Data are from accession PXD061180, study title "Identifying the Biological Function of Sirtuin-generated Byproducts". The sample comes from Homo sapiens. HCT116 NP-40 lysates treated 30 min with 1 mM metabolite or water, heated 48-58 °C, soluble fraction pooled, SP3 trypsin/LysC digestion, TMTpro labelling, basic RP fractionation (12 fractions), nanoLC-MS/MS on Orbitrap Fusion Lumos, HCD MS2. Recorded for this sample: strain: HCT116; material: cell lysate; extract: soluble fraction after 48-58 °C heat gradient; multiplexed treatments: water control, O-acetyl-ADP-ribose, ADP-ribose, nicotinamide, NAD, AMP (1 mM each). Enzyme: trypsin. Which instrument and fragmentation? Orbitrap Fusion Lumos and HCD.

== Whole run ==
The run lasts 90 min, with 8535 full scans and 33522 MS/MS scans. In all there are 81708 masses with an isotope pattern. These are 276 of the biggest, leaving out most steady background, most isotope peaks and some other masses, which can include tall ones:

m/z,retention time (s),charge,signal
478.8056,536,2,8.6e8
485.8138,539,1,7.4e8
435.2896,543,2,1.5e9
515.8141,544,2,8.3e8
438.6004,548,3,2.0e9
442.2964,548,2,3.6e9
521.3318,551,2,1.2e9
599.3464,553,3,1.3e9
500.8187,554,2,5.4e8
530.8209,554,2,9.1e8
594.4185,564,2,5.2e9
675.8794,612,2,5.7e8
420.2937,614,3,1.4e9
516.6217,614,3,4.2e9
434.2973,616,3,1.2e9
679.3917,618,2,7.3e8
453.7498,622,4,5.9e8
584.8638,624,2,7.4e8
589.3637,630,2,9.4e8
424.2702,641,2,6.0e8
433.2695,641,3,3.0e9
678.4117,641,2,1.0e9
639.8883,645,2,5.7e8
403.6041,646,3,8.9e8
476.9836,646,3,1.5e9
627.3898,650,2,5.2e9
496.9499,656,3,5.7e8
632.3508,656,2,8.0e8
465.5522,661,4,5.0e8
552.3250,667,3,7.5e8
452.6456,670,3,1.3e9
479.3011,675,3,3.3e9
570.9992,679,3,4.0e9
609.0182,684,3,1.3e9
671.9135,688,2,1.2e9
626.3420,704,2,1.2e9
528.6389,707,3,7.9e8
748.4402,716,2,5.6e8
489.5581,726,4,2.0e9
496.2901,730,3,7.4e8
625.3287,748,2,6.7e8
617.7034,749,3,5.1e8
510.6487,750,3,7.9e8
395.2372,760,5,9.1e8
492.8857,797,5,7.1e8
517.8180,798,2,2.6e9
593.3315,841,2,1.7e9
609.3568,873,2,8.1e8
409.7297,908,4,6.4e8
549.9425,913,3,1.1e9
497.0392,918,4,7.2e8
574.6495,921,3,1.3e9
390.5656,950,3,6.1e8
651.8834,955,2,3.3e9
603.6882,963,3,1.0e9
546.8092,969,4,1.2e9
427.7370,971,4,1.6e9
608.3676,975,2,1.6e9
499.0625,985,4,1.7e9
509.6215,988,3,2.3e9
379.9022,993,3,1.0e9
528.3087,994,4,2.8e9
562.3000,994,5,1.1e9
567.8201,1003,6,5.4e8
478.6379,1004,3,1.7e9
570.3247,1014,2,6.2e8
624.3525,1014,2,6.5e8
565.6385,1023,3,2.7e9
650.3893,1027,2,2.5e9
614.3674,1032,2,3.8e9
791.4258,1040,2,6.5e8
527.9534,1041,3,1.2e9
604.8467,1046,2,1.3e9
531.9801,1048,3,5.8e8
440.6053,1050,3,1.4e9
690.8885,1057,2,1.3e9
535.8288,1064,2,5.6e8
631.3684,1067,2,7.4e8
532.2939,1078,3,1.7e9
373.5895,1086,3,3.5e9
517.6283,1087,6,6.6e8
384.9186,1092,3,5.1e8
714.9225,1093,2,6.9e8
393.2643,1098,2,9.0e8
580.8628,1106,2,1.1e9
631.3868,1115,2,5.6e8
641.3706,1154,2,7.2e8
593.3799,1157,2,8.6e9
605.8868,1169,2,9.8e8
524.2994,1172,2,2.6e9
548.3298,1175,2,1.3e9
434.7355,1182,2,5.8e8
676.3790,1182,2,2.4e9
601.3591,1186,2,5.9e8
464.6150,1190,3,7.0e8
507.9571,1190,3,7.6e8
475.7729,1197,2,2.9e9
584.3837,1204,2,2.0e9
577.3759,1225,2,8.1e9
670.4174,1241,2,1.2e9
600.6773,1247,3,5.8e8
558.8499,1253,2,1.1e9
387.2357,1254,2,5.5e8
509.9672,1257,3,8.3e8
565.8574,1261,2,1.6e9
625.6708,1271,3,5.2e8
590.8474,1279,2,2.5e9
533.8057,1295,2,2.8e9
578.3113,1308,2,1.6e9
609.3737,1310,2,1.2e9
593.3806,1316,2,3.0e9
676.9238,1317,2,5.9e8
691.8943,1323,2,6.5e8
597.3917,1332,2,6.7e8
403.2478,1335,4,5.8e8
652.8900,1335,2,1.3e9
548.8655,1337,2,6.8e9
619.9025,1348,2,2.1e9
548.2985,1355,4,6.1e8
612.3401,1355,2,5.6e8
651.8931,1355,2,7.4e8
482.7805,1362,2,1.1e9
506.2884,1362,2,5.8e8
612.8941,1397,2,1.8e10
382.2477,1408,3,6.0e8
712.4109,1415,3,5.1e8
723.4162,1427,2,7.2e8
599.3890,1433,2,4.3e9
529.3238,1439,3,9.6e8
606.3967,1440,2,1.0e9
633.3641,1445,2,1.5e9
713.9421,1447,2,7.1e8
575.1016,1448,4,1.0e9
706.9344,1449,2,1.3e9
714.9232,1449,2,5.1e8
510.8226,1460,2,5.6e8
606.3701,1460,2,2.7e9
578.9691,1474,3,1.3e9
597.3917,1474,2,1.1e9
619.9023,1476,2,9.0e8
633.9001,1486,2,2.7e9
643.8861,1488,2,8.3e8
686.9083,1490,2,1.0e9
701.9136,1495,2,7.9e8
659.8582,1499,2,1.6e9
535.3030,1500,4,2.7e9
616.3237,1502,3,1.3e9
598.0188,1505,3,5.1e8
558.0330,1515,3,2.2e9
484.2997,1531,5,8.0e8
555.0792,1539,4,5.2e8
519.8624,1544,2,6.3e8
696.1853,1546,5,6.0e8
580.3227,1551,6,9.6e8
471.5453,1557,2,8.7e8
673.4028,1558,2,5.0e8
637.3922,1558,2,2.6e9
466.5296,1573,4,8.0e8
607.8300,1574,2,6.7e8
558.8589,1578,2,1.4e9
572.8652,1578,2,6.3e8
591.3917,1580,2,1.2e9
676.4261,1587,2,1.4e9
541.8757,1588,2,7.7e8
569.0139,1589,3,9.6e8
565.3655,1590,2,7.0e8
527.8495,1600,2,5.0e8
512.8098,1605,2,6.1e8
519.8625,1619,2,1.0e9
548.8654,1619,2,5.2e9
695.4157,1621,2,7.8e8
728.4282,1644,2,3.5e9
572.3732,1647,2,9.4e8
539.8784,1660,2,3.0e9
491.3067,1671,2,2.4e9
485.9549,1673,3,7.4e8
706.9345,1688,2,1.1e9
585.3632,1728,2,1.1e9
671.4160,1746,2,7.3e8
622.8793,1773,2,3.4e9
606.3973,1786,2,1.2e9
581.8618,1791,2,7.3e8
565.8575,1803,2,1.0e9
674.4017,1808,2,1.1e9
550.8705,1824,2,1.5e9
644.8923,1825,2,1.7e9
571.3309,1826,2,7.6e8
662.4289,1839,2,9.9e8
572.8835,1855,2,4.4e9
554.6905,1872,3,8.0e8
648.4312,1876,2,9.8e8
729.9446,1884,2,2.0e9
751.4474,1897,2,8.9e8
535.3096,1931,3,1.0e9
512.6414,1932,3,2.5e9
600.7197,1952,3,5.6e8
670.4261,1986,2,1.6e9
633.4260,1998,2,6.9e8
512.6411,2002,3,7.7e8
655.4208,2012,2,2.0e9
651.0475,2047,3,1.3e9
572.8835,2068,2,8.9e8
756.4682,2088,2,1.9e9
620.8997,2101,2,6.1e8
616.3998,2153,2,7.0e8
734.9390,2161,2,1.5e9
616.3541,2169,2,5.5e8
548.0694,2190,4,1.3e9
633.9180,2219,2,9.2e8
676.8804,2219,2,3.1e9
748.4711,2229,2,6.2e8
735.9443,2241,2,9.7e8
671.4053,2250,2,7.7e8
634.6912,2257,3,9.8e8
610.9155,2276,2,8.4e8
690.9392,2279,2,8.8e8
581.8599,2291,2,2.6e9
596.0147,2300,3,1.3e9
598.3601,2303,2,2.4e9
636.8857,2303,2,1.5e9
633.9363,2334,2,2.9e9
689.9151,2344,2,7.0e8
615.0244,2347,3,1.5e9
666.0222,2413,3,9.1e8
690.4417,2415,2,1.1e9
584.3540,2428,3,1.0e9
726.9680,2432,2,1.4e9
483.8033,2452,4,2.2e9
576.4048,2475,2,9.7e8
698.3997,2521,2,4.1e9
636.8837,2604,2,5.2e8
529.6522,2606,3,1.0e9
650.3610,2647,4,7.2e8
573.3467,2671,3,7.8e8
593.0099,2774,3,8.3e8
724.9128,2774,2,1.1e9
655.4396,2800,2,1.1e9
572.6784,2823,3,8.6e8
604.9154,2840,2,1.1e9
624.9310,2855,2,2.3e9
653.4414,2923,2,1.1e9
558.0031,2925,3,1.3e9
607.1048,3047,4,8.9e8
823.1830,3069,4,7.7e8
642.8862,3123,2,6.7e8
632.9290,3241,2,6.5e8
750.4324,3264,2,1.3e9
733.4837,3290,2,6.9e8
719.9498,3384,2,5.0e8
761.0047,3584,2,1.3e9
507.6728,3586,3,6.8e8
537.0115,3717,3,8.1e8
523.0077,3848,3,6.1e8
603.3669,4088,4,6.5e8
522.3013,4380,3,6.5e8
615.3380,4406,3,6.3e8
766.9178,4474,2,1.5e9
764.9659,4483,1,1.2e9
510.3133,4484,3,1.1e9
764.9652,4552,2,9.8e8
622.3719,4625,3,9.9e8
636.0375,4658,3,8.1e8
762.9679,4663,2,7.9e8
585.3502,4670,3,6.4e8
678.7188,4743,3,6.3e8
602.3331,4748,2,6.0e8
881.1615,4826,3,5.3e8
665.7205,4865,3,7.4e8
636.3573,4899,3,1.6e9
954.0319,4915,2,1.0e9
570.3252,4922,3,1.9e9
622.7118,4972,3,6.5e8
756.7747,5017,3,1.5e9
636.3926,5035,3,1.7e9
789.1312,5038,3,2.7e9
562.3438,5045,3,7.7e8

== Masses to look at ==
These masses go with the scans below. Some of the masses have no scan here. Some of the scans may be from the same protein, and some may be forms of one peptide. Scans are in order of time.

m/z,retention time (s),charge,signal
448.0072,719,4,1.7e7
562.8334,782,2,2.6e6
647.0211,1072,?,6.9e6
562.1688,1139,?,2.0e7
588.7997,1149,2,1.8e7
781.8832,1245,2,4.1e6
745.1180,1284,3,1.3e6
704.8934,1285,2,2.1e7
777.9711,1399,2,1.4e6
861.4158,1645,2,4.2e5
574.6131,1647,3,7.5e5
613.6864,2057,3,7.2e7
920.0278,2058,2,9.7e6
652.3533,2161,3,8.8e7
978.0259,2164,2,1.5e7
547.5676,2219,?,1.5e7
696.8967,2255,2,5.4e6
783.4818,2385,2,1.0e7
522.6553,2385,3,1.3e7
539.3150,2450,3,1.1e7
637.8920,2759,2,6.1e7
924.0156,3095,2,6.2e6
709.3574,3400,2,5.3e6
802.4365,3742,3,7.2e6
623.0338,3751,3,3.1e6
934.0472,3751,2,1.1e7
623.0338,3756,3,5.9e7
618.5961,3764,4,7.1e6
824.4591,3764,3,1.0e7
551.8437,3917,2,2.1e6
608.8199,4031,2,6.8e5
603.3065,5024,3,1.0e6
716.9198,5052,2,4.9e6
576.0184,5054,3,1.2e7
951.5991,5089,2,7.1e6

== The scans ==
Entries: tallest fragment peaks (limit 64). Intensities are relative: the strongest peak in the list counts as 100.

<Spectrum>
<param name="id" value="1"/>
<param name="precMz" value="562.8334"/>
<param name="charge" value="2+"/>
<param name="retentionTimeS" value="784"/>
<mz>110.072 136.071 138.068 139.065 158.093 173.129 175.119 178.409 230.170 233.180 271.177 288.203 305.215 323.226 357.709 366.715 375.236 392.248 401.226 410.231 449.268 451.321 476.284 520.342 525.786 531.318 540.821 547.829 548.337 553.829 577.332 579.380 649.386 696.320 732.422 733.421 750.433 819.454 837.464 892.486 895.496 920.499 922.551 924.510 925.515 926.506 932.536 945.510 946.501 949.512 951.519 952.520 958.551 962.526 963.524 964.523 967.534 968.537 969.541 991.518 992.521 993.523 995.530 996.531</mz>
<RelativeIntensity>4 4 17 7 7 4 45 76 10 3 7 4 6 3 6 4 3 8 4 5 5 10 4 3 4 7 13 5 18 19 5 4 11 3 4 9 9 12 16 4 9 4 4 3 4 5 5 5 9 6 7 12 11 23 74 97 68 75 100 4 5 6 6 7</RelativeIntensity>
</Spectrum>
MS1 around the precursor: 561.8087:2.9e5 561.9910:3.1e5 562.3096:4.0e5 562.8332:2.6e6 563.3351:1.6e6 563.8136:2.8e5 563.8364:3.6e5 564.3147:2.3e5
Top hit: (tmtpro)-SGVTTSLR [99%]
Fragment annotation: 175.119 [y(1)+], 288.203 [y(2)+], 375.236 [y(3)+], 476.284 [y(4)+], 577.332 [y(5)+], 733.421 [y(7)+], 392.248 [b(1)+], 449.268 [b(2)+], 548.337 [b(3)+], 649.386 [b(4)+], 750.433 [b(5)+], 837.464 [b(6)+], 158.093 [y(1)-NH3+], 271.177 [y(2)-NH3+], 732.422 [b(5)-H2O+], 819.454 [b(6)-H2O+], 932.536 [b(7)-H2O+], 520.342 [a(3)+], 553.829 [precursor-H2O++], 305.215 [cleaved tag]

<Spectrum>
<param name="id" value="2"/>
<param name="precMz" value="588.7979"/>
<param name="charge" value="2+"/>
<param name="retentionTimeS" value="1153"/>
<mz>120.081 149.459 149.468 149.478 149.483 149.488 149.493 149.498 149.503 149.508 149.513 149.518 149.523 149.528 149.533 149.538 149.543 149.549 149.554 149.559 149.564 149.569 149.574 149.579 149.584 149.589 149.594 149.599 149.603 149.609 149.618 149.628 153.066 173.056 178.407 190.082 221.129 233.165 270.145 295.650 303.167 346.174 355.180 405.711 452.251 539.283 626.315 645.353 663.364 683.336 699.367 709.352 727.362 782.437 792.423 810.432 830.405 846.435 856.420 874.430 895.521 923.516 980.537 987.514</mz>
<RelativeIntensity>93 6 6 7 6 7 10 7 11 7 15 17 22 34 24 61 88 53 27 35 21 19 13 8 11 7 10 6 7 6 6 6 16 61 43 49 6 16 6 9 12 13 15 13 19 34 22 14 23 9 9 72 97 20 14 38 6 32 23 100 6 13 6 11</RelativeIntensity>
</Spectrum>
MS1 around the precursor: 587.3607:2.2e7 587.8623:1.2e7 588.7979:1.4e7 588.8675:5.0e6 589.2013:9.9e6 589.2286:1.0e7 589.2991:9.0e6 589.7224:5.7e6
Top hit: (tmtpro)-M(ox)SSTFIGN [99%]
Fragment annotation: 190.082 [y(2)+], 303.167 [y(3)+], 452.251 [b(1)+], 539.283 [b(2)+], 626.315 [b(3)+], 727.362 [b(4)+], 874.430 [b(5)+], 987.514 [b(6)+], 173.056 [y(2)-NH3+], 663.364 [b(4)-CH4SO+], 709.352 [b(4)-H2O+], 810.432 [b(5)-CH4SO+], 856.420 [b(5)-H2O+], 923.516 [b(6)-CH4SO+], 980.537 [b(7)-CH4SO+], 699.367 [a(4)+], 846.435 [a(5)+], 120.081 [F immonium]

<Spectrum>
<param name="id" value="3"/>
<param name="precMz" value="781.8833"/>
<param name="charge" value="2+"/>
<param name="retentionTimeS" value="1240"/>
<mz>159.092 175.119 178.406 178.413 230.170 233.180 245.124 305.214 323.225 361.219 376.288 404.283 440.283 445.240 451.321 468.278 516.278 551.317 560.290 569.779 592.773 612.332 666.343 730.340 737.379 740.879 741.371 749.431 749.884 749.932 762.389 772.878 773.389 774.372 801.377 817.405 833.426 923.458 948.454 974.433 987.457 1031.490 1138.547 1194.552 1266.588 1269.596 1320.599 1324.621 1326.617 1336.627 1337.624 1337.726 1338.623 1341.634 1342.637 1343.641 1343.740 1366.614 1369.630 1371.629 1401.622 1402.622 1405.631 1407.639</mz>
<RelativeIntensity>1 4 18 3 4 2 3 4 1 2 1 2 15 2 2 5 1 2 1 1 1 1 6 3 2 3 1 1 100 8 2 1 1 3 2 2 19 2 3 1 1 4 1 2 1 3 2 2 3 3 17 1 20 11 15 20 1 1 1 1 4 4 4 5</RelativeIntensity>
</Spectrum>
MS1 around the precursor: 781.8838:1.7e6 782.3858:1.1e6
Top hit: (tmtpro)-YM(ox)DAWNTVSR [99%]
Fragment annotation: 175.119 [y(1)+], 361.219 [y(3)+], 762.389 [y(6)+], 833.426 [y(7)+], 948.454 [y(8)+], 468.278 [b(1)+], 730.340 [b(3)+], 801.377 [b(4)+], 987.457 [b(5)+], 245.124 [y(2)-NH3+], 445.240 [y(4)-NH3+], 1031.490 [y(9)-CH4SO+], 551.317 [b(2)-CH4SO+], 666.343 [b(3)-CH4SO+], 737.379 [b(4)-CH4SO+], 923.458 [b(5)-CH4SO+], 1138.547 [b(7)-CH4SO+], 1371.629 [b(9)-NH3+], 440.283 [a(1)+], 749.884 [precursor-CH4SO++], 772.878 [precursor-H2O++], 159.092 [W immonium], 305.214 [cleaved tag]

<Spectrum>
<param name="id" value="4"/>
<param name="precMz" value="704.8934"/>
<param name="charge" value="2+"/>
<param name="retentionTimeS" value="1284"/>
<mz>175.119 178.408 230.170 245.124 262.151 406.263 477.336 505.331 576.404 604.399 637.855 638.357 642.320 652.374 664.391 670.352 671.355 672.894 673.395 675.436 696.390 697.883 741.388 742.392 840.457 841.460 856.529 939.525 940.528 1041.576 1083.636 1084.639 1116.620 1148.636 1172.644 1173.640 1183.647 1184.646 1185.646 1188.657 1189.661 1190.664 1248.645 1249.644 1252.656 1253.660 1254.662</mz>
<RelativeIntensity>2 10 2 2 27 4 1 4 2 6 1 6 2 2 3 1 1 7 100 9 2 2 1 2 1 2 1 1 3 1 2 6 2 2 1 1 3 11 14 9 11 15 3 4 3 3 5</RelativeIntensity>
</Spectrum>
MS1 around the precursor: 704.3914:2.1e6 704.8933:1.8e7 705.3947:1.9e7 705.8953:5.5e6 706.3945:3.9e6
Top hit: (tmtpro)-TVVAPM(ox)LDSR [99%]
Fragment annotation: 175.119 [y(1)+], 262.151 [y(2)+], 406.263 [b(1)+], 505.331 [b(2)+], 604.399 [b(3)+], 675.436 [b(4)+], 245.124 [y(2)-NH3+], 670.352 [y(6)-CH4SO+], 741.388 [y(7)-CH4SO+], 840.457 [y(8)-CH4SO+], 939.525 [y(9)-CH4SO+], 1083.636 [b(8)-CH4SO+], 477.336 [a(2)+], 576.404 [a(3)+], 672.894 [precursor-CH4SO++]

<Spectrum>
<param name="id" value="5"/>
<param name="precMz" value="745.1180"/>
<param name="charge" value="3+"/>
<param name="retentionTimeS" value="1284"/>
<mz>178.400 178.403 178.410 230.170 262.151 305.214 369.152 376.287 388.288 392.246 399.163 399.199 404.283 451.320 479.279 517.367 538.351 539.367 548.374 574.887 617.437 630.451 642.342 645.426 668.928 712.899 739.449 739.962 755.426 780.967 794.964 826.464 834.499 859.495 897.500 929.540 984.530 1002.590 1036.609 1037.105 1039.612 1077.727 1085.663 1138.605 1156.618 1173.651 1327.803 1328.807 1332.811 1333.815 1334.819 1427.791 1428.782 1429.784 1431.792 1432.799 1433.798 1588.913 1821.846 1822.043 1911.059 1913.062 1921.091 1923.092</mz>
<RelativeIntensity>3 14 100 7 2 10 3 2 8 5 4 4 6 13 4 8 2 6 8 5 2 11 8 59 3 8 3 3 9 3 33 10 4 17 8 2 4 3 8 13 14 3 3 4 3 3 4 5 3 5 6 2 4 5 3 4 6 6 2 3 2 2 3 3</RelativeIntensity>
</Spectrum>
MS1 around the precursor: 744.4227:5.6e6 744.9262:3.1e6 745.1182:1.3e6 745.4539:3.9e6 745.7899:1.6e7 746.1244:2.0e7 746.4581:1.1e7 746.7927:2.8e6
Top hit: (tmtpro)-SSYIAASTAK(tmtpro)PPK(tmtpro) [99%]
Fragment annotation: 451.320 [y(1)+], 548.374 [y(2)+], 645.426 [y(3)+], 1077.727 [y(4)+], 539.367 [y(4)++], 574.887 [y(5)++], 668.928 [y(7)++], 739.962 [y(9)++], 392.246 [b(1)+], 479.279 [b(2)+], 642.342 [b(3)+], 755.426 [b(4)+], 826.464 [b(5)+], 897.500 [b(6)+], 984.530 [b(7)+], 1156.618 [b(9)+], 1588.913 [b(10)+], 794.964 [b(10)++], 1138.605 [b(9)-H2O+], 739.449 [precursor-NH3+++], 305.214 [cleaved tag]

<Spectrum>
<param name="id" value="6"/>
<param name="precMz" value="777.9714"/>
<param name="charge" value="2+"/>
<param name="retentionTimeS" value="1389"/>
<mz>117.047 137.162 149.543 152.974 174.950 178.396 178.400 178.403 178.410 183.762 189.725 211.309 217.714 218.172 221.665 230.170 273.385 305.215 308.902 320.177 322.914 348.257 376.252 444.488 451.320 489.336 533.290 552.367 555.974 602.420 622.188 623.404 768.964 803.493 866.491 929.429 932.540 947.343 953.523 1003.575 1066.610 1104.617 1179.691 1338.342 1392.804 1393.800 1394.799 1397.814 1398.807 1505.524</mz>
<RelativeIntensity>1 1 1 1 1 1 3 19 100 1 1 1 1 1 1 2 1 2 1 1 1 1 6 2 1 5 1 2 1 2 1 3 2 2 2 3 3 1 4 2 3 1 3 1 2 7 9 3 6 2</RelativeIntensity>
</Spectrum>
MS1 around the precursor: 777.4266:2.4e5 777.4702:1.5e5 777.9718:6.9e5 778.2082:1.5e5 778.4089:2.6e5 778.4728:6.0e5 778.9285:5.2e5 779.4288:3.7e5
Top hit: (tmtpro)-AILSNEATK(tmtpro) [99%]
Fragment annotation: 451.320 [y(1)+], 552.367 [y(2)+], 623.404 [y(3)+], 866.491 [y(5)+], 953.523 [y(6)+], 1066.610 [y(7)+], 1179.691 [y(8)+], 376.252 [b(1)+], 489.336 [b(2)+], 602.420 [b(3)+], 803.493 [b(5)+], 932.540 [b(6)+], 1003.575 [b(7)+], 1104.617 [b(8)+], 348.257 [a(1)+], 768.964 [precursor-H2O++], 305.215 [cleaved tag]

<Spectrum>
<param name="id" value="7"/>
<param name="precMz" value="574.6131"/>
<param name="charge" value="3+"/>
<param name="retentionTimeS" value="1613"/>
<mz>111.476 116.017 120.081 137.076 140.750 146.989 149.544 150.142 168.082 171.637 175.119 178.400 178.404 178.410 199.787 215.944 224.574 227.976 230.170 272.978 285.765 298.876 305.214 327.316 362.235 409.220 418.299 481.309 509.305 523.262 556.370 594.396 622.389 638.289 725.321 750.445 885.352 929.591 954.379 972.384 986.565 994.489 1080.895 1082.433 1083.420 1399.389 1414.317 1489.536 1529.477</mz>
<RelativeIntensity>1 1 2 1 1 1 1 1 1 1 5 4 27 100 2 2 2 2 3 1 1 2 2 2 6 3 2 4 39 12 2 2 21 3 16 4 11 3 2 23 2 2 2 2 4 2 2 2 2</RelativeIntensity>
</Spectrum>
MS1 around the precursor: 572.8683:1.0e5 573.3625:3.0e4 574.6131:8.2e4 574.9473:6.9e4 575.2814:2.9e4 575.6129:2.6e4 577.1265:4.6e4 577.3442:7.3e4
Top hit: (tmtpro)-GFLQSC(cam)SDNSFR [99%]
Fragment annotation: 175.119 [y(1)+], 409.220 [y(3)+], 523.262 [y(4)+], 638.289 [y(5)+], 725.321 [y(6)+], 885.352 [y(7)+], 972.384 [y(8)+], 362.235 [b(1)+], 509.305 [b(2)+], 622.389 [b(3)+], 750.445 [b(4)+], 954.379 [y(8)-H2O+], 1082.433 [y(9)-H2O+], 1083.420 [y(9)-NH3+], 481.309 [a(2)+], 594.396 [a(3)+], 120.081 [F immonium], 305.214 [cleaved tag]

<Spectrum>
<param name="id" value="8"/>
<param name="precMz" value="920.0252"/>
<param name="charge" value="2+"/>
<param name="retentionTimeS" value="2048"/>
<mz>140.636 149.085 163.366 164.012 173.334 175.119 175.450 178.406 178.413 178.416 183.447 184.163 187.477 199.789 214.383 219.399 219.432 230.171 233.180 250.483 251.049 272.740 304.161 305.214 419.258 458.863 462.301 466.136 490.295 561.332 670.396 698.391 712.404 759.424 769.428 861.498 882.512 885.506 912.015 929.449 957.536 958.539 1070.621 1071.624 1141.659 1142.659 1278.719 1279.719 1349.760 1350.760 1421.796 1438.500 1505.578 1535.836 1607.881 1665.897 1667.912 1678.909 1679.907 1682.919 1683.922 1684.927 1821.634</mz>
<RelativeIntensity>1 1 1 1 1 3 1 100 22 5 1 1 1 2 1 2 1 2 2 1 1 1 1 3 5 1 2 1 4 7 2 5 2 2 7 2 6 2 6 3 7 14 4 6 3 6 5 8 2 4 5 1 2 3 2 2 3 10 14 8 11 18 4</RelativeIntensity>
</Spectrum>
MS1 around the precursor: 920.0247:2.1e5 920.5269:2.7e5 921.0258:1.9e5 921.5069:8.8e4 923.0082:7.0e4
Top hit: (tmtpro)-NAAHALPTTLGALER [99%]
Fragment annotation: 175.119 [y(1)+], 304.161 [y(2)+], 957.536 [y(9)+], 1070.621 [y(10)+], 1141.659 [y(11)+], 1278.719 [y(12)+], 1349.760 [y(13)+], 419.258 [b(1)+], 490.295 [b(2)+], 561.332 [b(3)+], 698.391 [b(4)+], 769.428 [b(5)+], 882.512 [b(6)+], 462.301 [a(2)+], 670.396 [a(4)+], 305.214 [cleaved tag], 1279.719 [y(12)+ iso1]

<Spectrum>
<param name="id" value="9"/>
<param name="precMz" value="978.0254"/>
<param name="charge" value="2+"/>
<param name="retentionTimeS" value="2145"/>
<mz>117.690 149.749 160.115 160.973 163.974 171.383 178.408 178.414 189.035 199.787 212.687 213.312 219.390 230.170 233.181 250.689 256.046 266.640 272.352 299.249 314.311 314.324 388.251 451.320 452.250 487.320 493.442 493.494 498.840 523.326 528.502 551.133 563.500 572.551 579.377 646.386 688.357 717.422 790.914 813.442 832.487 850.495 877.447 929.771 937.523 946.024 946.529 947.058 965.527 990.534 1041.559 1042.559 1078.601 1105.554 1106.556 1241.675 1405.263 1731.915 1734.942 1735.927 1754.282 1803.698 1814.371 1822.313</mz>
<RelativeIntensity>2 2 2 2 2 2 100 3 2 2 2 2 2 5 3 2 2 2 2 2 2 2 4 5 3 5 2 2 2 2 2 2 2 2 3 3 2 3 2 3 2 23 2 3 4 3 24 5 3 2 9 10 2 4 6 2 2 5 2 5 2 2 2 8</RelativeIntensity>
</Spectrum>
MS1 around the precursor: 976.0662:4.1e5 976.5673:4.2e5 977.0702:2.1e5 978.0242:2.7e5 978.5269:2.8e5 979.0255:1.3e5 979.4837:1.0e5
Top hit: (tmtpro)-M(ox)VYYLDPSSQK(tmtpro) [99%]
Fragment annotation: 451.320 [y(1)+], 579.377 [y(2)+], 850.495 [y(5)+], 965.527 [y(6)+], 1078.601 [y(7)+], 1241.675 [y(8)+], 452.250 [b(1)+], 877.447 [b(4)+], 990.534 [b(5)+], 1105.554 [b(6)+], 832.487 [y(5)-H2O+], 487.320 [b(2)-CH4SO+], 813.442 [b(4)-CH4SO+], 1041.559 [b(6)-CH4SO+], 523.326 [a(2)+], 946.024 [precursor-CH4SO++], 1042.559 [b(6)-CH4SO+ iso1]

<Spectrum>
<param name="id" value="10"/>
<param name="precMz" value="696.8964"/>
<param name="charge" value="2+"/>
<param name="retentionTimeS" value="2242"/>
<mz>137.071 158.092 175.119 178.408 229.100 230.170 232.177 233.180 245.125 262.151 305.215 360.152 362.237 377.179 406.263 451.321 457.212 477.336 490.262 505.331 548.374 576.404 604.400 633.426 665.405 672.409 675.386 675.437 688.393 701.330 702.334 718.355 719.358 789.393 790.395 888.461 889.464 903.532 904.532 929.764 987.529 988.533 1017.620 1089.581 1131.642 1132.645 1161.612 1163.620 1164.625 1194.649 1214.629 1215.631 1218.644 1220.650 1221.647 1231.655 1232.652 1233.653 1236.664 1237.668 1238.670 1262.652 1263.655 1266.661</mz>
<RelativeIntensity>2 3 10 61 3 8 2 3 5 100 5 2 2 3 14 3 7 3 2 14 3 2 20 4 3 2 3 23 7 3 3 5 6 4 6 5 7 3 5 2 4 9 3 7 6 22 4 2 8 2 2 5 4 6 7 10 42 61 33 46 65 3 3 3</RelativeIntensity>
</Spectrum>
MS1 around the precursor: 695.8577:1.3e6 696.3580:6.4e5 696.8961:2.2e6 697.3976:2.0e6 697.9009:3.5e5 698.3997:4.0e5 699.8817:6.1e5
Compared with scan 4, this peptide measures about 15.99 Da lighter. Recurring here: that scan's b(1)+, b(2)+, b(3)+, b(4)+, y(1)+ and y(2)+.
Top hit: (tmtpro)-TVVAPMLDSR [99%]
Fragment annotation: 175.119 [y(1)+], 262.151 [y(2)+], 377.179 [y(3)+], 490.262 [y(4)+], 718.355 [y(6)+], 789.393 [y(7)+], 888.461 [y(8)+], 987.529 [y(9)+], 406.263 [b(1)+], 505.331 [b(2)+], 604.400 [b(3)+], 675.437 [b(4)+], 903.532 [b(6)+], 1131.642 [b(8)+], 158.092 [y(1)-NH3+], 245.125 [y(2)-NH3+], 360.152 [y(3)-NH3+], 701.330 [y(6)-NH3+], 477.336 [a(2)+], 576.404 [a(3)+], 457.212 [int PMLD], 305.215 [cleaved tag]

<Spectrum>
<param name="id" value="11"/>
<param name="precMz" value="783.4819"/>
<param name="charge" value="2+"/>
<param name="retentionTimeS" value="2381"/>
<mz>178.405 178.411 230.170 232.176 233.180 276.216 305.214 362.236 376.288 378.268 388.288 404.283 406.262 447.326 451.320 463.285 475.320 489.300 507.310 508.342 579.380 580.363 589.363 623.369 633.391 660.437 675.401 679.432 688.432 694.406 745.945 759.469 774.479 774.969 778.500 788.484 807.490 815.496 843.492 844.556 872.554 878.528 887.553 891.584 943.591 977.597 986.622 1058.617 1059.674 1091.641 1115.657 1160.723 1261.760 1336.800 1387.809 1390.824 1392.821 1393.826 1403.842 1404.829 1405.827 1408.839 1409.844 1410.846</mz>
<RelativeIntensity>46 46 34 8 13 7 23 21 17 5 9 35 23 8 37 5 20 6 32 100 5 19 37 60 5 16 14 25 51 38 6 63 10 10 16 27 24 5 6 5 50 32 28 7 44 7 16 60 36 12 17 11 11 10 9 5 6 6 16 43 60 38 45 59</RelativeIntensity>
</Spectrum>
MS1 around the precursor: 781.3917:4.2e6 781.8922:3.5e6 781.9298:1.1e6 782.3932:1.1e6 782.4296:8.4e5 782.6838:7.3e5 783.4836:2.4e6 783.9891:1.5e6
Top hit: (tmtpro)-GLNVAEVQK(tmtpro) [99%]
Fragment annotation: 451.320 [y(1)+], 579.380 [y(2)+], 807.490 [y(4)+], 878.528 [y(5)+], 977.597 [y(6)+], 489.300 [y(6)++], 1091.641 [y(7)+], 362.236 [b(1)+], 475.320 [b(2)+], 589.363 [b(3)+], 688.432 [b(4)+], 759.469 [b(5)+], 660.437 [y(3)-H2O+], 447.326 [a(2)+], 774.479 [precursor-H2O++], 774.969 [precursor-NH3++], 305.214 [cleaved tag]

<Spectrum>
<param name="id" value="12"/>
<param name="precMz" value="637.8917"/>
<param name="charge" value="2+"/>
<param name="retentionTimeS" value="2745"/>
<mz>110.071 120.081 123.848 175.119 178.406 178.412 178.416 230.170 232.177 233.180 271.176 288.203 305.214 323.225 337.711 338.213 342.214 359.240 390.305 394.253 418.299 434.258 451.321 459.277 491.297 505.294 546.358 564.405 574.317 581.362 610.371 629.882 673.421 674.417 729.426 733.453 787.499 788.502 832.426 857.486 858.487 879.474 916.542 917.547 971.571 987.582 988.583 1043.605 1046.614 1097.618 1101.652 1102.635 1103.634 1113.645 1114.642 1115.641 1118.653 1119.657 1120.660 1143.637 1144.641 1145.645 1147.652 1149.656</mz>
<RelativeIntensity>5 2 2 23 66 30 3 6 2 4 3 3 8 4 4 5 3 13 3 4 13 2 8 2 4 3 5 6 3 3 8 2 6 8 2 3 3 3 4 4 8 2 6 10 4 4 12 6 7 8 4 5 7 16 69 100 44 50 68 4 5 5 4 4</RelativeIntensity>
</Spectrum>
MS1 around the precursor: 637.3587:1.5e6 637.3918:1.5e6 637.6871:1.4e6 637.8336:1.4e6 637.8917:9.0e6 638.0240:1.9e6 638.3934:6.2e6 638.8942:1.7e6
Top hit: (tmtpro)-LQQLEALR [90%]
Fragment annotation: 175.119 [y(1)+], 288.203 [y(2)+], 359.240 [y(3)+], 729.426 [y(6)+], 857.486 [y(7)+], 418.299 [b(1)+], 546.358 [b(2)+], 674.417 [b(3)+], 787.499 [b(4)+], 916.542 [b(5)+], 987.582 [b(6)+], 271.176 [y(2)-NH3+], 342.214 [y(3)-NH3+], 390.305 [a(1)+], 305.214 [cleaved tag]

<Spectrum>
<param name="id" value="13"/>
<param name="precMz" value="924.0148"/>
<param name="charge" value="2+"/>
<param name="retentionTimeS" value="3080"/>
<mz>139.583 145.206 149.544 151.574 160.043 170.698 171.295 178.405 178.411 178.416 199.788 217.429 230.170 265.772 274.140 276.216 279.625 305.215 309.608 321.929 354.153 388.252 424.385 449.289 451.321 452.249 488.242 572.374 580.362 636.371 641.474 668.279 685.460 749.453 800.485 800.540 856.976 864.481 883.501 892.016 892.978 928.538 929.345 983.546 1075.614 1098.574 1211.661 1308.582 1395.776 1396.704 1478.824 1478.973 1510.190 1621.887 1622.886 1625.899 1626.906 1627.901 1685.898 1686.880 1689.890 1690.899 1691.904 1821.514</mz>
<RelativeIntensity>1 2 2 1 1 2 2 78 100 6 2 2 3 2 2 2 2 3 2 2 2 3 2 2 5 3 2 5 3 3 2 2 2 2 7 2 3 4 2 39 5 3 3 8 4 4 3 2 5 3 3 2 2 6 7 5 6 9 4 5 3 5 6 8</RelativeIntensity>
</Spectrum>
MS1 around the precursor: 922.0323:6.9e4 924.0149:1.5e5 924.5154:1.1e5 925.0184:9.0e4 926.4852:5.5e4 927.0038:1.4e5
Top hit: (tmtpro)-M(ox)LALDQFQEK(tmtpro) [75%]
Fragment annotation: 451.321 [y(1)+], 580.362 [y(2)+], 983.546 [y(5)+], 1098.574 [y(6)+], 1211.661 [y(7)+], 1395.776 [y(9)+], 452.249 [b(1)+], 636.371 [b(3)+], 749.453 [b(4)+], 864.481 [b(5)+], 1396.704 [b(9)+], 572.374 [b(3)-CH4SO+], 685.460 [b(4)-CH4SO+], 800.485 [b(5)-CH4SO+], 928.538 [b(6)-CH4SO+], 1075.614 [b(7)-CH4SO+], 892.016 [precursor-CH4SO++], 305.215 [cleaved tag]

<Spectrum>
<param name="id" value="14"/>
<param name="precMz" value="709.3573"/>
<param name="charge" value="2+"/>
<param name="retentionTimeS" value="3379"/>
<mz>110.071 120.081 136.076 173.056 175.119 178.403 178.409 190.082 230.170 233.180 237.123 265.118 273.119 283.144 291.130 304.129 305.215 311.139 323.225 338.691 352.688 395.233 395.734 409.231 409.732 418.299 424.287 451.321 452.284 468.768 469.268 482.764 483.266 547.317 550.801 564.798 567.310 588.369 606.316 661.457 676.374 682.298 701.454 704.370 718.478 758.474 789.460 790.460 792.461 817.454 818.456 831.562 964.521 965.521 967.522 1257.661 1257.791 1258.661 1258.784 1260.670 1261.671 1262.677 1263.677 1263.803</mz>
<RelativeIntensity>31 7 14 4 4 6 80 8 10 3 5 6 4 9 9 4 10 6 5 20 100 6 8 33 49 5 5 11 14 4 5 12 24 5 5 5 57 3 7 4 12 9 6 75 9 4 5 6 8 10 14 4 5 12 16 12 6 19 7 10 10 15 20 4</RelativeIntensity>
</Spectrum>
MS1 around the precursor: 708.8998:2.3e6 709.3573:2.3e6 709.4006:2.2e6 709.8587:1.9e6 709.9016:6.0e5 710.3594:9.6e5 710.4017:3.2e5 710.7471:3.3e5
Top hit: (tmtpro)-FDHIFYTGN [99%]
Fragment annotation: 190.082 [y(2)+], 291.130 [y(3)+], 452.284 [b(1)+], 567.310 [b(2)+], 704.370 [b(3)+], 817.454 [b(4)+], 409.231 [b(4)++], 964.521 [b(5)+], 482.764 [b(5)++], 173.056 [y(2)-NH3+], 273.119 [y(3)-H2O+], 424.287 [a(1)+], 676.374 [a(3)+], 789.460 [a(4)+], 110.071 [H immonium], 120.081 [F immonium], 136.076 [Y immonium], 305.215 [cleaved tag]

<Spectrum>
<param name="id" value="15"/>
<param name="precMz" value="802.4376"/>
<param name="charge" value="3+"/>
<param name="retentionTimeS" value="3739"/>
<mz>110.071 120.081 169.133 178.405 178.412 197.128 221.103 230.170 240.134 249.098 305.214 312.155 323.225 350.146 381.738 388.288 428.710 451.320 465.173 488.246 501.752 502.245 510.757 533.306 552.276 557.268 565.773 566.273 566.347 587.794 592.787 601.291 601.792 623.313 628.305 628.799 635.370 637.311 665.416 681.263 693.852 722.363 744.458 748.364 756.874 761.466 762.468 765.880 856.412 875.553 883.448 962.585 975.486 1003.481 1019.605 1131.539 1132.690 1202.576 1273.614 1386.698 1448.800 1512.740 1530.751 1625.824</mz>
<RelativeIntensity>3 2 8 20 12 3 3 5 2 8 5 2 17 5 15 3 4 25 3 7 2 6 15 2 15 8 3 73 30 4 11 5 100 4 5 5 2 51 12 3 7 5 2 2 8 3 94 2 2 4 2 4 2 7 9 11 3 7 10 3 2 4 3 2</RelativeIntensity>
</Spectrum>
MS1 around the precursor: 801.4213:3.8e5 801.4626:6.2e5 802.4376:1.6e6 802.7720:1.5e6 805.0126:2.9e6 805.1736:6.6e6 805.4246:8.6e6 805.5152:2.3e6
Top hit: (tmtpro)-Q(-nh3)HTDSFQAALGSLPVDK(tmtpro) [65%]
Fragment annotation: 451.320 [y(1)+], 566.347 [y(2)+], 665.416 [y(3)+], 762.468 [y(4)+], 381.738 [y(4)++], 875.553 [y(5)+], 962.585 [y(6)+], 1019.605 [y(7)+], 1132.690 [y(8)+], 856.412 [b(5)+], 428.710 [b(5)++], 1003.481 [b(6)+], 502.245 [b(6)++], 1131.539 [b(7)+], 566.273 [b(7)++], 1202.576 [b(8)+], 601.792 [b(8)++], 1273.614 [b(9)+], 637.311 [b(9)++], 1386.698 [b(10)+], 693.852 [b(10)++], 722.363 [b(11)++], 1530.751 [b(12)+], 765.880 [b(12)++], 744.458 [y(4)-H2O+], 557.268 [b(7)-H2O++], 592.787 [b(8)-H2O++], 628.305 [b(9)-H2O++], 628.799 [b(9)-NH3++], 1512.740 [b(12)-H2O+], 756.874 [b(12)-H2O++], 1625.824 [b(13)-H2O+], 975.486 [a(6)+], 169.133 [int PV-CO], 197.128 [int PV], 312.155 [int PVD], 110.071 [H immonium], 120.081 [F immonium], 305.214 [cleaved tag]

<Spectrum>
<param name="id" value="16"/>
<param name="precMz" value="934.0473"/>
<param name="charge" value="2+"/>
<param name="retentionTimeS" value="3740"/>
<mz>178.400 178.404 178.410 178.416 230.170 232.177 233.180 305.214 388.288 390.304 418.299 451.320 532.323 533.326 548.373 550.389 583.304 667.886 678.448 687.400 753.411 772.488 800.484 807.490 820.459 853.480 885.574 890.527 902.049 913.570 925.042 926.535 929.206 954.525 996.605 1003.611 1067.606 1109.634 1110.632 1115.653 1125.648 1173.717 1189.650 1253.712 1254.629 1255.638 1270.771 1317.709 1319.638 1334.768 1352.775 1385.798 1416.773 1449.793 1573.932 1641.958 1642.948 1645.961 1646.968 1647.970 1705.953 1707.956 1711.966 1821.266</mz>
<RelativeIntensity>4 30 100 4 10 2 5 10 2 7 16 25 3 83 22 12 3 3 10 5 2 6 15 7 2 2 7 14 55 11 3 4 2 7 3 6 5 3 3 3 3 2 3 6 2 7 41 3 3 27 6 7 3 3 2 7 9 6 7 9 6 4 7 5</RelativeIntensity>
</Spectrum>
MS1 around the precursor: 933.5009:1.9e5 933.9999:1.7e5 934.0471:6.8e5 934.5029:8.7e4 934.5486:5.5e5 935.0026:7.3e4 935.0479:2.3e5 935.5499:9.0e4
Top hit: (tmtpro)-LDPGLIM(ox)EQVK(tmtpro) [99%]
Fragment annotation: 451.320 [y(1)+], 550.389 [y(2)+], 678.448 [y(3)+], 807.490 [y(4)+], 954.525 [y(5)+], 1067.606 [y(6)+], 1334.768 [y(9)+], 667.886 [y(9)++], 1449.793 [y(10)+], 418.299 [b(1)+], 533.326 [b(2)+], 687.400 [b(4)+], 800.484 [b(5)+], 913.570 [b(6)+], 1189.650 [b(8)+], 1317.709 [b(9)+], 1416.773 [b(10)+], 890.527 [y(5)-CH4SO+], 1003.611 [y(6)-CH4SO+], 1173.717 [y(8)-CH4SO+], 1270.771 [y(9)-CH4SO+], 1385.798 [y(10)-CH4SO+], 996.605 [b(7)-CH4SO+], 1125.648 [b(8)-CH4SO+], 1253.712 [b(9)-CH4SO+], 1352.775 [b(10)-CH4SO+], 390.304 [a(1)+], 772.488 [a(5)+], 885.574 [a(6)+], 902.049 [precursor-CH4SO++], 925.042 [precursor-H2O++], 305.214 [cleaved tag]

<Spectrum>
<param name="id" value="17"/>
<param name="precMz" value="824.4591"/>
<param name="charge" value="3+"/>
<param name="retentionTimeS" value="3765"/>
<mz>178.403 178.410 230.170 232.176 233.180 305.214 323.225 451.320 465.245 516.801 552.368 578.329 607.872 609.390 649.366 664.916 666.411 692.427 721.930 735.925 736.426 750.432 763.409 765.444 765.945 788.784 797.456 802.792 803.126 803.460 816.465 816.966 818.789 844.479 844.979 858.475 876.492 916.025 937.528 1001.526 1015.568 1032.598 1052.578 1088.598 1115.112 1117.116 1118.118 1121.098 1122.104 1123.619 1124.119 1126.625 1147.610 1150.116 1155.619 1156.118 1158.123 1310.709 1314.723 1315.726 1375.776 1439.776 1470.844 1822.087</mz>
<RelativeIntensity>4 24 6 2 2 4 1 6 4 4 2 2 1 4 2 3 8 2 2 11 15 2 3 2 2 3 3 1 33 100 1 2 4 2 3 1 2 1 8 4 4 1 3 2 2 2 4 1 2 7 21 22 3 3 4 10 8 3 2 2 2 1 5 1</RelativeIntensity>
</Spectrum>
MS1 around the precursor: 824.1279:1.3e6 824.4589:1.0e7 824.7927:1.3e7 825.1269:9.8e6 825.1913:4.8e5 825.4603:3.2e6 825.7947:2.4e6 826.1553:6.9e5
Top hit: (tmtpro)-C(cam)LANLRPLLDSGTM(ox)GTK(tmtpro) [99%]
Fragment annotation: 451.320 [y(1)+], 552.368 [y(2)+], 609.390 [y(3)+], 1001.526 [y(7)+], 1439.776 [y(11)+], 465.245 [b(1)+], 578.329 [b(2)+], 649.366 [b(3)+], 763.409 [b(4)+], 876.492 [b(5)+], 1032.598 [b(6)+], 516.801 [b(6)++], 1470.844 [b(10)+], 735.925 [b(10)++], 858.475 [b(13)++], 692.427 [y(4)-CH4SO+], 937.528 [y(7)-CH4SO+], 1375.776 [y(11)-CH4SO+], 1015.568 [b(6)-NH3+], 803.126 [precursor-CH4SO+++], 818.789 [precursor-NH3+++], 305.214 [cleaved tag], 736.426 [b(10)++ iso1]

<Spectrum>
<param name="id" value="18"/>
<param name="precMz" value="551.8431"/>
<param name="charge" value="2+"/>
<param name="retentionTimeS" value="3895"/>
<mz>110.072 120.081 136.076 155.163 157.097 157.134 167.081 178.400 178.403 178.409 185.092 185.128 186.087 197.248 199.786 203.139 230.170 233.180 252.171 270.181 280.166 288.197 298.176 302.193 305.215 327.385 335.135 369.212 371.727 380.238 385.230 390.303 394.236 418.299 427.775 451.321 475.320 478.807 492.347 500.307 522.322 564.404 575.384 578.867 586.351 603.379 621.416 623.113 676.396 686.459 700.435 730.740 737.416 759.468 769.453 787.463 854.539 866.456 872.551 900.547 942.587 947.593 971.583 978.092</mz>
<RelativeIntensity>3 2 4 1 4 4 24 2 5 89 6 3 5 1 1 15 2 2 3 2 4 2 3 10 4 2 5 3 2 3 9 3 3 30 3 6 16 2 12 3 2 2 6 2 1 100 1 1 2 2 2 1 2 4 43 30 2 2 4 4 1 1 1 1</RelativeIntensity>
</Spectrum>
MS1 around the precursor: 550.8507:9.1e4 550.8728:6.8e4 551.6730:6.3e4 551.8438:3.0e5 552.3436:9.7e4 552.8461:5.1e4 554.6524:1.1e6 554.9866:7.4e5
Top hit: (tmtpro)-IGQPSIAL [99%]
Fragment annotation: 203.139 [y(2)+], 500.307 [y(5)+], 418.299 [b(1)+], 475.320 [b(2)+], 603.379 [b(3)+], 700.435 [b(4)+], 787.463 [b(5)+], 900.547 [b(6)+], 971.583 [b(7)+], 185.128 [y(2)-H2O+], 586.351 [b(3)-NH3+], 769.453 [b(5)-H2O+], 390.303 [a(1)+], 575.384 [a(3)+], 759.468 [a(5)+], 872.551 [a(6)+], 157.097 [int PS-CO], 167.081 [int PS-H2O], 185.092 [int PS], 186.087 [int GQ], 280.166 [int PSI-H2O], 298.176 [int PSI], 369.212 [int PSIA], 305.215 [cleaved tag]

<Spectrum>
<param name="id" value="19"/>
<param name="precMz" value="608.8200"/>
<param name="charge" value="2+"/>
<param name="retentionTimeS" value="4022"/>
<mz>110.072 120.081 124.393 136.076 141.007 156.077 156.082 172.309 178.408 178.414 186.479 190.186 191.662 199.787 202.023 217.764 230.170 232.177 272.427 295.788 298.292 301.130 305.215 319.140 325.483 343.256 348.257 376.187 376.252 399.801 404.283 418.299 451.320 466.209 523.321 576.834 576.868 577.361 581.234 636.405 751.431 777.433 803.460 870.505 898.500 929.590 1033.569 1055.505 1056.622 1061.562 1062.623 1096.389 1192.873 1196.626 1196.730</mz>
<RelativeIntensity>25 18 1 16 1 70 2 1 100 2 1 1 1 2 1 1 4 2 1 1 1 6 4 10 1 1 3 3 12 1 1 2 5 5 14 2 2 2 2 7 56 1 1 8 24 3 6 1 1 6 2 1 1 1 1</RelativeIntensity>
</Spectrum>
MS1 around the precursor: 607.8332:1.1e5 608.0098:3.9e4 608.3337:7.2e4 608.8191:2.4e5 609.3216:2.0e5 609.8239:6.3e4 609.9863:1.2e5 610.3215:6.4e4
Top hit: (tmtpro)-AFLDFYH [99%]
Fragment annotation: 156.077 [y(1)+], 319.140 [y(2)+], 466.209 [y(3)+], 581.234 [y(4)+], 376.252 [b(1)+], 523.321 [b(2)+], 636.405 [b(3)+], 751.431 [b(4)+], 898.500 [b(5)+], 1061.562 [b(6)+], 301.130 [y(2)-H2O+], 348.257 [a(1)+], 870.505 [a(5)+], 1033.569 [a(6)+], 376.187 [int FLD], 110.072 [H immonium], 120.081 [F immonium], 136.076 [Y immonium], 305.215 [cleaved tag]

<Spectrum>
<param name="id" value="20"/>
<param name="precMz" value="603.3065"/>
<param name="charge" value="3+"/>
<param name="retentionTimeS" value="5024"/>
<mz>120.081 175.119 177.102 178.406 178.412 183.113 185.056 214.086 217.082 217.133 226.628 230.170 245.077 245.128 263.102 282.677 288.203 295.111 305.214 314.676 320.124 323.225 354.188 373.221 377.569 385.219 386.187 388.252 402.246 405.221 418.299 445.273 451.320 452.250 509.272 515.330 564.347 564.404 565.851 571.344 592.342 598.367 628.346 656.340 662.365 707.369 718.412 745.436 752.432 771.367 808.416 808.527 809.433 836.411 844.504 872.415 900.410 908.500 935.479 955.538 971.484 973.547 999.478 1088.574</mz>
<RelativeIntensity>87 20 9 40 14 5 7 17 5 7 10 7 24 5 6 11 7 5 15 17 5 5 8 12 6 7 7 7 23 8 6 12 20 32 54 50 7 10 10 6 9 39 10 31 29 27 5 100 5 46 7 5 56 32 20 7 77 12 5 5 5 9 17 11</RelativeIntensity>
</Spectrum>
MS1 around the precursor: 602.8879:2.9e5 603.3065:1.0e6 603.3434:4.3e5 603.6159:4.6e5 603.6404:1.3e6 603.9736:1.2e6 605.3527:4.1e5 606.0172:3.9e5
Top hit: (tmtpro)-M(ox)GFDEVFM(ox)INLR [99%]
Fragment annotation: 175.119 [y(1)+], 288.203 [y(2)+], 402.246 [y(3)+], 515.330 [y(4)+], 662.365 [y(5)+], 809.433 [y(6)+], 405.221 [y(6)++], 908.500 [y(7)+], 452.250 [b(1)+], 509.272 [b(2)+], 656.340 [b(3)+], 771.367 [b(4)+], 900.410 [b(5)+], 999.478 [b(6)+], 385.219 [y(3)-NH3+], 598.367 [y(5)-CH4SO+], 745.436 [y(6)-CH4SO+], 373.221 [y(6)-CH4SO++], 844.504 [y(7)-CH4SO+], 973.547 [y(8)-CH4SO+], 1088.574 [y(9)-CH4SO+], 445.273 [b(2)-CH4SO+], 592.342 [b(3)-CH4SO+], 707.369 [b(4)-CH4SO+], 836.411 [b(5)-CH4SO+], 935.479 [b(6)-CH4SO+], 628.346 [a(3)+], 872.415 [a(5)+], 971.484 [a(6)+], 217.082 [int DE-CO], 245.077 [int DE], 263.102 [int FD], 295.111 [int FM(ox)], 320.124 [int GFD], 120.081 [F immonium], 305.214 [cleaved tag]

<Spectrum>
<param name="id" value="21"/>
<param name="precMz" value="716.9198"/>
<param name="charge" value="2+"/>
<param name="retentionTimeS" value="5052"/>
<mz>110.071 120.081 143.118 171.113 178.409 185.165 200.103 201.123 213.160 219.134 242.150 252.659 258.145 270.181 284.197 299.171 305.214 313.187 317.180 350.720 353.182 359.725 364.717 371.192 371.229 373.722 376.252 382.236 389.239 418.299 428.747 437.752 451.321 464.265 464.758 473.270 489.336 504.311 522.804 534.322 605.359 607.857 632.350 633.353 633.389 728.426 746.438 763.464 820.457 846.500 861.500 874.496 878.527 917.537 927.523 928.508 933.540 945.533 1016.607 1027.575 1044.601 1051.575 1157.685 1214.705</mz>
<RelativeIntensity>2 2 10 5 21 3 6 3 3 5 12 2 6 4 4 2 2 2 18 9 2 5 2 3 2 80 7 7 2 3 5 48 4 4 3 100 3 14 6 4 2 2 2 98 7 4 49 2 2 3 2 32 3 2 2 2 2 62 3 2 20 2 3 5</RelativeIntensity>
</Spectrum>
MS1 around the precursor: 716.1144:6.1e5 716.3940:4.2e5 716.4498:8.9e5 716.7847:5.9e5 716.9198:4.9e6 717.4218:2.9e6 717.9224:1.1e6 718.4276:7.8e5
Top hit: (tmtpro)-AQELQAVLGLS [99%]
Fragment annotation: 219.134 [y(2)+], 389.239 [y(4)+], 376.252 [b(1)+], 504.311 [b(2)+], 633.353 [b(3)+], 746.438 [b(4)+], 874.496 [b(5)+], 945.533 [b(6)+], 1044.601 [b(7)+], 1157.685 [b(8)+], 1214.705 [b(9)+], 201.123 [y(2)-H2O+], 258.145 [y(3)-H2O+], 371.229 [y(4)-H2O+], 728.426 [b(4)-H2O+], 927.523 [b(6)-H2O+], 928.508 [b(6)-NH3+], 1027.575 [b(7)-NH3+], 605.359 [a(3)+], 846.500 [a(5)+], 917.537 [a(6)+], 1016.607 [a(7)+], 143.118 [int AV-CO], 171.113 [int AV], 185.165 [int VL-CO], 200.103 [int QA], 213.160 [int VL], 242.150 [int LQ], 270.181 [int VLG], 284.197 [int AVL], 299.171 [int QAV], 313.187 [int LQA], 353.182 [int QEL-H2O], 371.192 [int QEL], 305.214 [cleaved tag]

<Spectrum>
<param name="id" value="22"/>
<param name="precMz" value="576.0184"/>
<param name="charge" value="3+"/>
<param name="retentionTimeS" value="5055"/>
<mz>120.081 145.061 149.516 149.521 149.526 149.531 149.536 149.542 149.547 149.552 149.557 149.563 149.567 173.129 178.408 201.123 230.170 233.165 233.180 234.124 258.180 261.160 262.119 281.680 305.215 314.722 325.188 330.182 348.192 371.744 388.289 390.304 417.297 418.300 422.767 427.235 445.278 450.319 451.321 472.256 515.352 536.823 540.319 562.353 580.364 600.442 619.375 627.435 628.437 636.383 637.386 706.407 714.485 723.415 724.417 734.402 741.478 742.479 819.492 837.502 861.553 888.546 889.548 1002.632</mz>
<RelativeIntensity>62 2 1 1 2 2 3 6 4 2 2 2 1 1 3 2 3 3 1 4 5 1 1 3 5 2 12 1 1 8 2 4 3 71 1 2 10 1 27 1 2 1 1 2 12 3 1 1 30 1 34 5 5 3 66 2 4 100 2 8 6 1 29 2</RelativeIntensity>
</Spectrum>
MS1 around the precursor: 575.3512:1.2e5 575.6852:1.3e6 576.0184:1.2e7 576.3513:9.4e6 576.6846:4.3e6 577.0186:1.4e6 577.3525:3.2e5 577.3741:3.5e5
Top hit: (tmtpro)-LPLNFLSGEK(tmtpro) [99%]
Fragment annotation: 451.321 [y(1)+], 580.364 [y(2)+], 637.386 [y(3)+], 724.417 [y(4)+], 837.502 [y(5)+], 418.300 [b(1)+], 515.352 [b(2)+], 628.437 [b(3)+], 742.479 [b(4)+], 889.548 [b(5)+], 1002.632 [b(6)+], 562.353 [y(2)-H2O+], 281.680 [y(2)-H2O++], 619.375 [y(3)-H2O+], 706.407 [y(4)-H2O+], 819.492 [y(5)-H2O+], 390.304 [a(1)+], 600.442 [a(3)+], 714.485 [a(4)+], 861.553 [a(5)+], 145.061 [int SG], 173.129 [int LS-CO], 201.123 [int LS], 233.165 [int FL-CO], 234.124 [int NF-CO], 261.160 [int FL], 262.119 [int NF], 325.188 [int PLN], 330.182 [int FLS-H2O], 348.192 [int FLS], 472.256 [int PLNF], 120.081 [F immonium], 305.215 [cleaved tag]

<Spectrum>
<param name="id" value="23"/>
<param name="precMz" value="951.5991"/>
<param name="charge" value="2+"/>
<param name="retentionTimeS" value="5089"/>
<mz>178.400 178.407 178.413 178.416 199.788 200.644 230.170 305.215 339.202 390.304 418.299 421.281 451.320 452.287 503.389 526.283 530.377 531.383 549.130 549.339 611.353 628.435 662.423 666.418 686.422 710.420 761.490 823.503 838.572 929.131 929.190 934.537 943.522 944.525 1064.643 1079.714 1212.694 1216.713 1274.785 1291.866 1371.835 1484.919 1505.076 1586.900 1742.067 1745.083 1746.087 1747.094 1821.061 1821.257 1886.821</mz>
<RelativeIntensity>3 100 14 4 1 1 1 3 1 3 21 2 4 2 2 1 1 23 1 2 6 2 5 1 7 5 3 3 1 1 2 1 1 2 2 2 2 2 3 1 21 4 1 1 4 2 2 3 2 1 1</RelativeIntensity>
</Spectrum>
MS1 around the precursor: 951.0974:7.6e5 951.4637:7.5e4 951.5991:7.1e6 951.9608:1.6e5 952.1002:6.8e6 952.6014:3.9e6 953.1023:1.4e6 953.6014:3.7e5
Top hit: (tmtpro)-LLPPLLQIVC(cam)K(tmtpro) [90%]
Fragment annotation: 451.320 [y(1)+], 611.353 [y(2)+], 710.420 [y(3)+], 823.503 [y(4)+], 1064.643 [y(6)+], 1274.785 [y(8)+], 1371.835 [y(9)+], 686.422 [y(9)++], 1484.919 [y(10)+], 418.299 [b(1)+], 531.383 [b(2)+], 628.435 [b(3)+], 838.572 [b(5)+], 1079.714 [b(7)+], 1291.866 [b(9)+], 934.537 [y(5)-NH3+], 390.304 [a(1)+], 503.389 [a(2)+], 421.281 [int LPPL], 452.287 [int PLLQ], 549.339 [int PPLLQ], 662.423 [int PPLLQI], 305.215 [cleaved tag]

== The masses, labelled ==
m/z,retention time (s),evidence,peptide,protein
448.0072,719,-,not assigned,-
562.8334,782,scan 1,(tmtpro)-SGVTTSLR,TUBB3 (or a close relative)
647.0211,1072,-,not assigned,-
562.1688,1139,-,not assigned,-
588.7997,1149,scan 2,(tmtpro)-M(ox)SSTFIGN,TUBB3
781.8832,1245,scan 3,(tmtpro)-YM(ox)DAWNTVSR,TIMM13
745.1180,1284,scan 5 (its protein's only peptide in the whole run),(tmtpro)-SSYIAASTAK(tmtpro)PPK(tmtpro),TRMT1L (rests on one peptide)
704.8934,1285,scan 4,(tmtpro)-TVVAPM(ox)LDSR,COLGALT1
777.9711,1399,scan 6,(tmtpro)-AILSNEATK(tmtpro),UBA6
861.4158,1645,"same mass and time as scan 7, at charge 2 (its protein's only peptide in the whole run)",(tmtpro)-GFLQSC(cam)SDNSFR,BID (rests on one peptide)
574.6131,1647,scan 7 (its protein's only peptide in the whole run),(tmtpro)-GFLQSC(cam)SDNSFR,BID (rests on one peptide)
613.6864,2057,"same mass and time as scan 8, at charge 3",(tmtpro)-NAAHALPTTLGALER,COLGALT1
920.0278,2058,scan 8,(tmtpro)-NAAHALPTTLGALER,COLGALT1
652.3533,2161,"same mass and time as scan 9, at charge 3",(tmtpro)-M(ox)VYYLDPSSQK(tmtpro),NAA15
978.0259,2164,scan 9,(tmtpro)-M(ox)VYYLDPSSQK(tmtpro),NAA15
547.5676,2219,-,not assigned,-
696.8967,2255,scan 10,(tmtpro)-TVVAPMLDSR,COLGALT1
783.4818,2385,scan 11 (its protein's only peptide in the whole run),(tmtpro)-GLNVAEVQK(tmtpro),SLIT1 (rests on one peptide)
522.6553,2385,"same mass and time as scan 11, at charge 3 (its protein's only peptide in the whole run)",(tmtpro)-GLNVAEVQK(tmtpro),SLIT1 (rests on one peptide)
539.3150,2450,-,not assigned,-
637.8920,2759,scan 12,(tmtpro)-LQQLEALR,ALDH3A2
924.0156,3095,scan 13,(tmtpro)-M(ox)LALDQFQEK(tmtpro) (uncertain),"UBA6, if the peptide is right"
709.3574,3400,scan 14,(tmtpro)-FDHIFYTGN,ALDH3A2
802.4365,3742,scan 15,(tmtpro)-Q(-nh3)HTDSFQAALGSLPVDK(tmtpro) (uncertain),"IPO4, if the peptide is right"
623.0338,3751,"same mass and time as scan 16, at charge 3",(tmtpro)-LDPGLIM(ox)EQVK(tmtpro),TIMM13
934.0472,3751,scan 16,(tmtpro)-LDPGLIM(ox)EQVK(tmtpro),TIMM13
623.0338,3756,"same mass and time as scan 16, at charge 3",(tmtpro)-LDPGLIM(ox)EQVK(tmtpro),TIMM13
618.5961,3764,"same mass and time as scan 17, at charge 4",(tmtpro)-C(cam)LANLRPLLDSGTM(ox)GTK(tmtpro),UBA6
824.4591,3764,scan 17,(tmtpro)-C(cam)LANLRPLLDSGTM(ox)GTK(tmtpro),UBA6
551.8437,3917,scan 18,(tmtpro)-IGQPSIAL,NAA15
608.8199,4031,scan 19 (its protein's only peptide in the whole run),(tmtpro)-AFLDFYH,ARHGEF1 (rests on one peptide)
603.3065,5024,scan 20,(tmtpro)-M(ox)GFDEVFM(ox)INLR,COLGALT1
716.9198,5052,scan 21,(tmtpro)-AQELQAVLGLS,IPO4
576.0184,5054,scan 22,(tmtpro)-LPLNFLSGEK(tmtpro),NAA15
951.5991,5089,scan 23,(tmtpro)-LLPPLLQIVC(cam)K(tmtpro),IPO4

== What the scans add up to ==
- Scans 1 and 2: 2 peptides of Tubulin beta-3 chain (TUBB3, Q13509). These scans cover residues 234-241 and 363-370 of its 450 residues. 1 of the peptides could also come from a close relative.
- Scans 3 and 16: 2 peptides of Mitochondrial import inner membrane translocase subunit Tim13 (TIMM13, Q9Y5L4). These scans cover residues 17-27 and 73-82 of its 95 residues.
- Scans 4, 8, 10 and 20: 3 peptides of Procollagen galactosyltransferase 1 (COLGALT1, Q8NBJ5). These scans cover residues 62-76, 186-195 and 338-349 of its 622 residues.
- Scans 6 and 17: 2 peptides of Ubiquitin-like modifier-activating enzyme 6 (UBA6, A0AVT1). These scans cover residues 581-597 and 831-839 of its 1052 residues. Scan 13 may belong here too.
- Scans 9, 18 and 22: 3 peptides of N-alpha-acetyltransferase 15, NatA auxiliary subunit (NAA15, Q9BXJ9). These scans cover residues 296-305, 387-394 and 771-781 of its 866 residues.
- Scans 12 and 14: 2 peptides of Aldehyde dehydrogenase family 3 member A2 (ALDH3A2, P51648). These scans cover residues 24-31 and 178-186 of its 485 residues.
- Scans 21 and 23: 2 peptides of Importin-4 (IPO4, Q8TEX9). These scans cover residues 391-401 and 1071-1081 of its 1081 residues. Scan 15 may belong here too.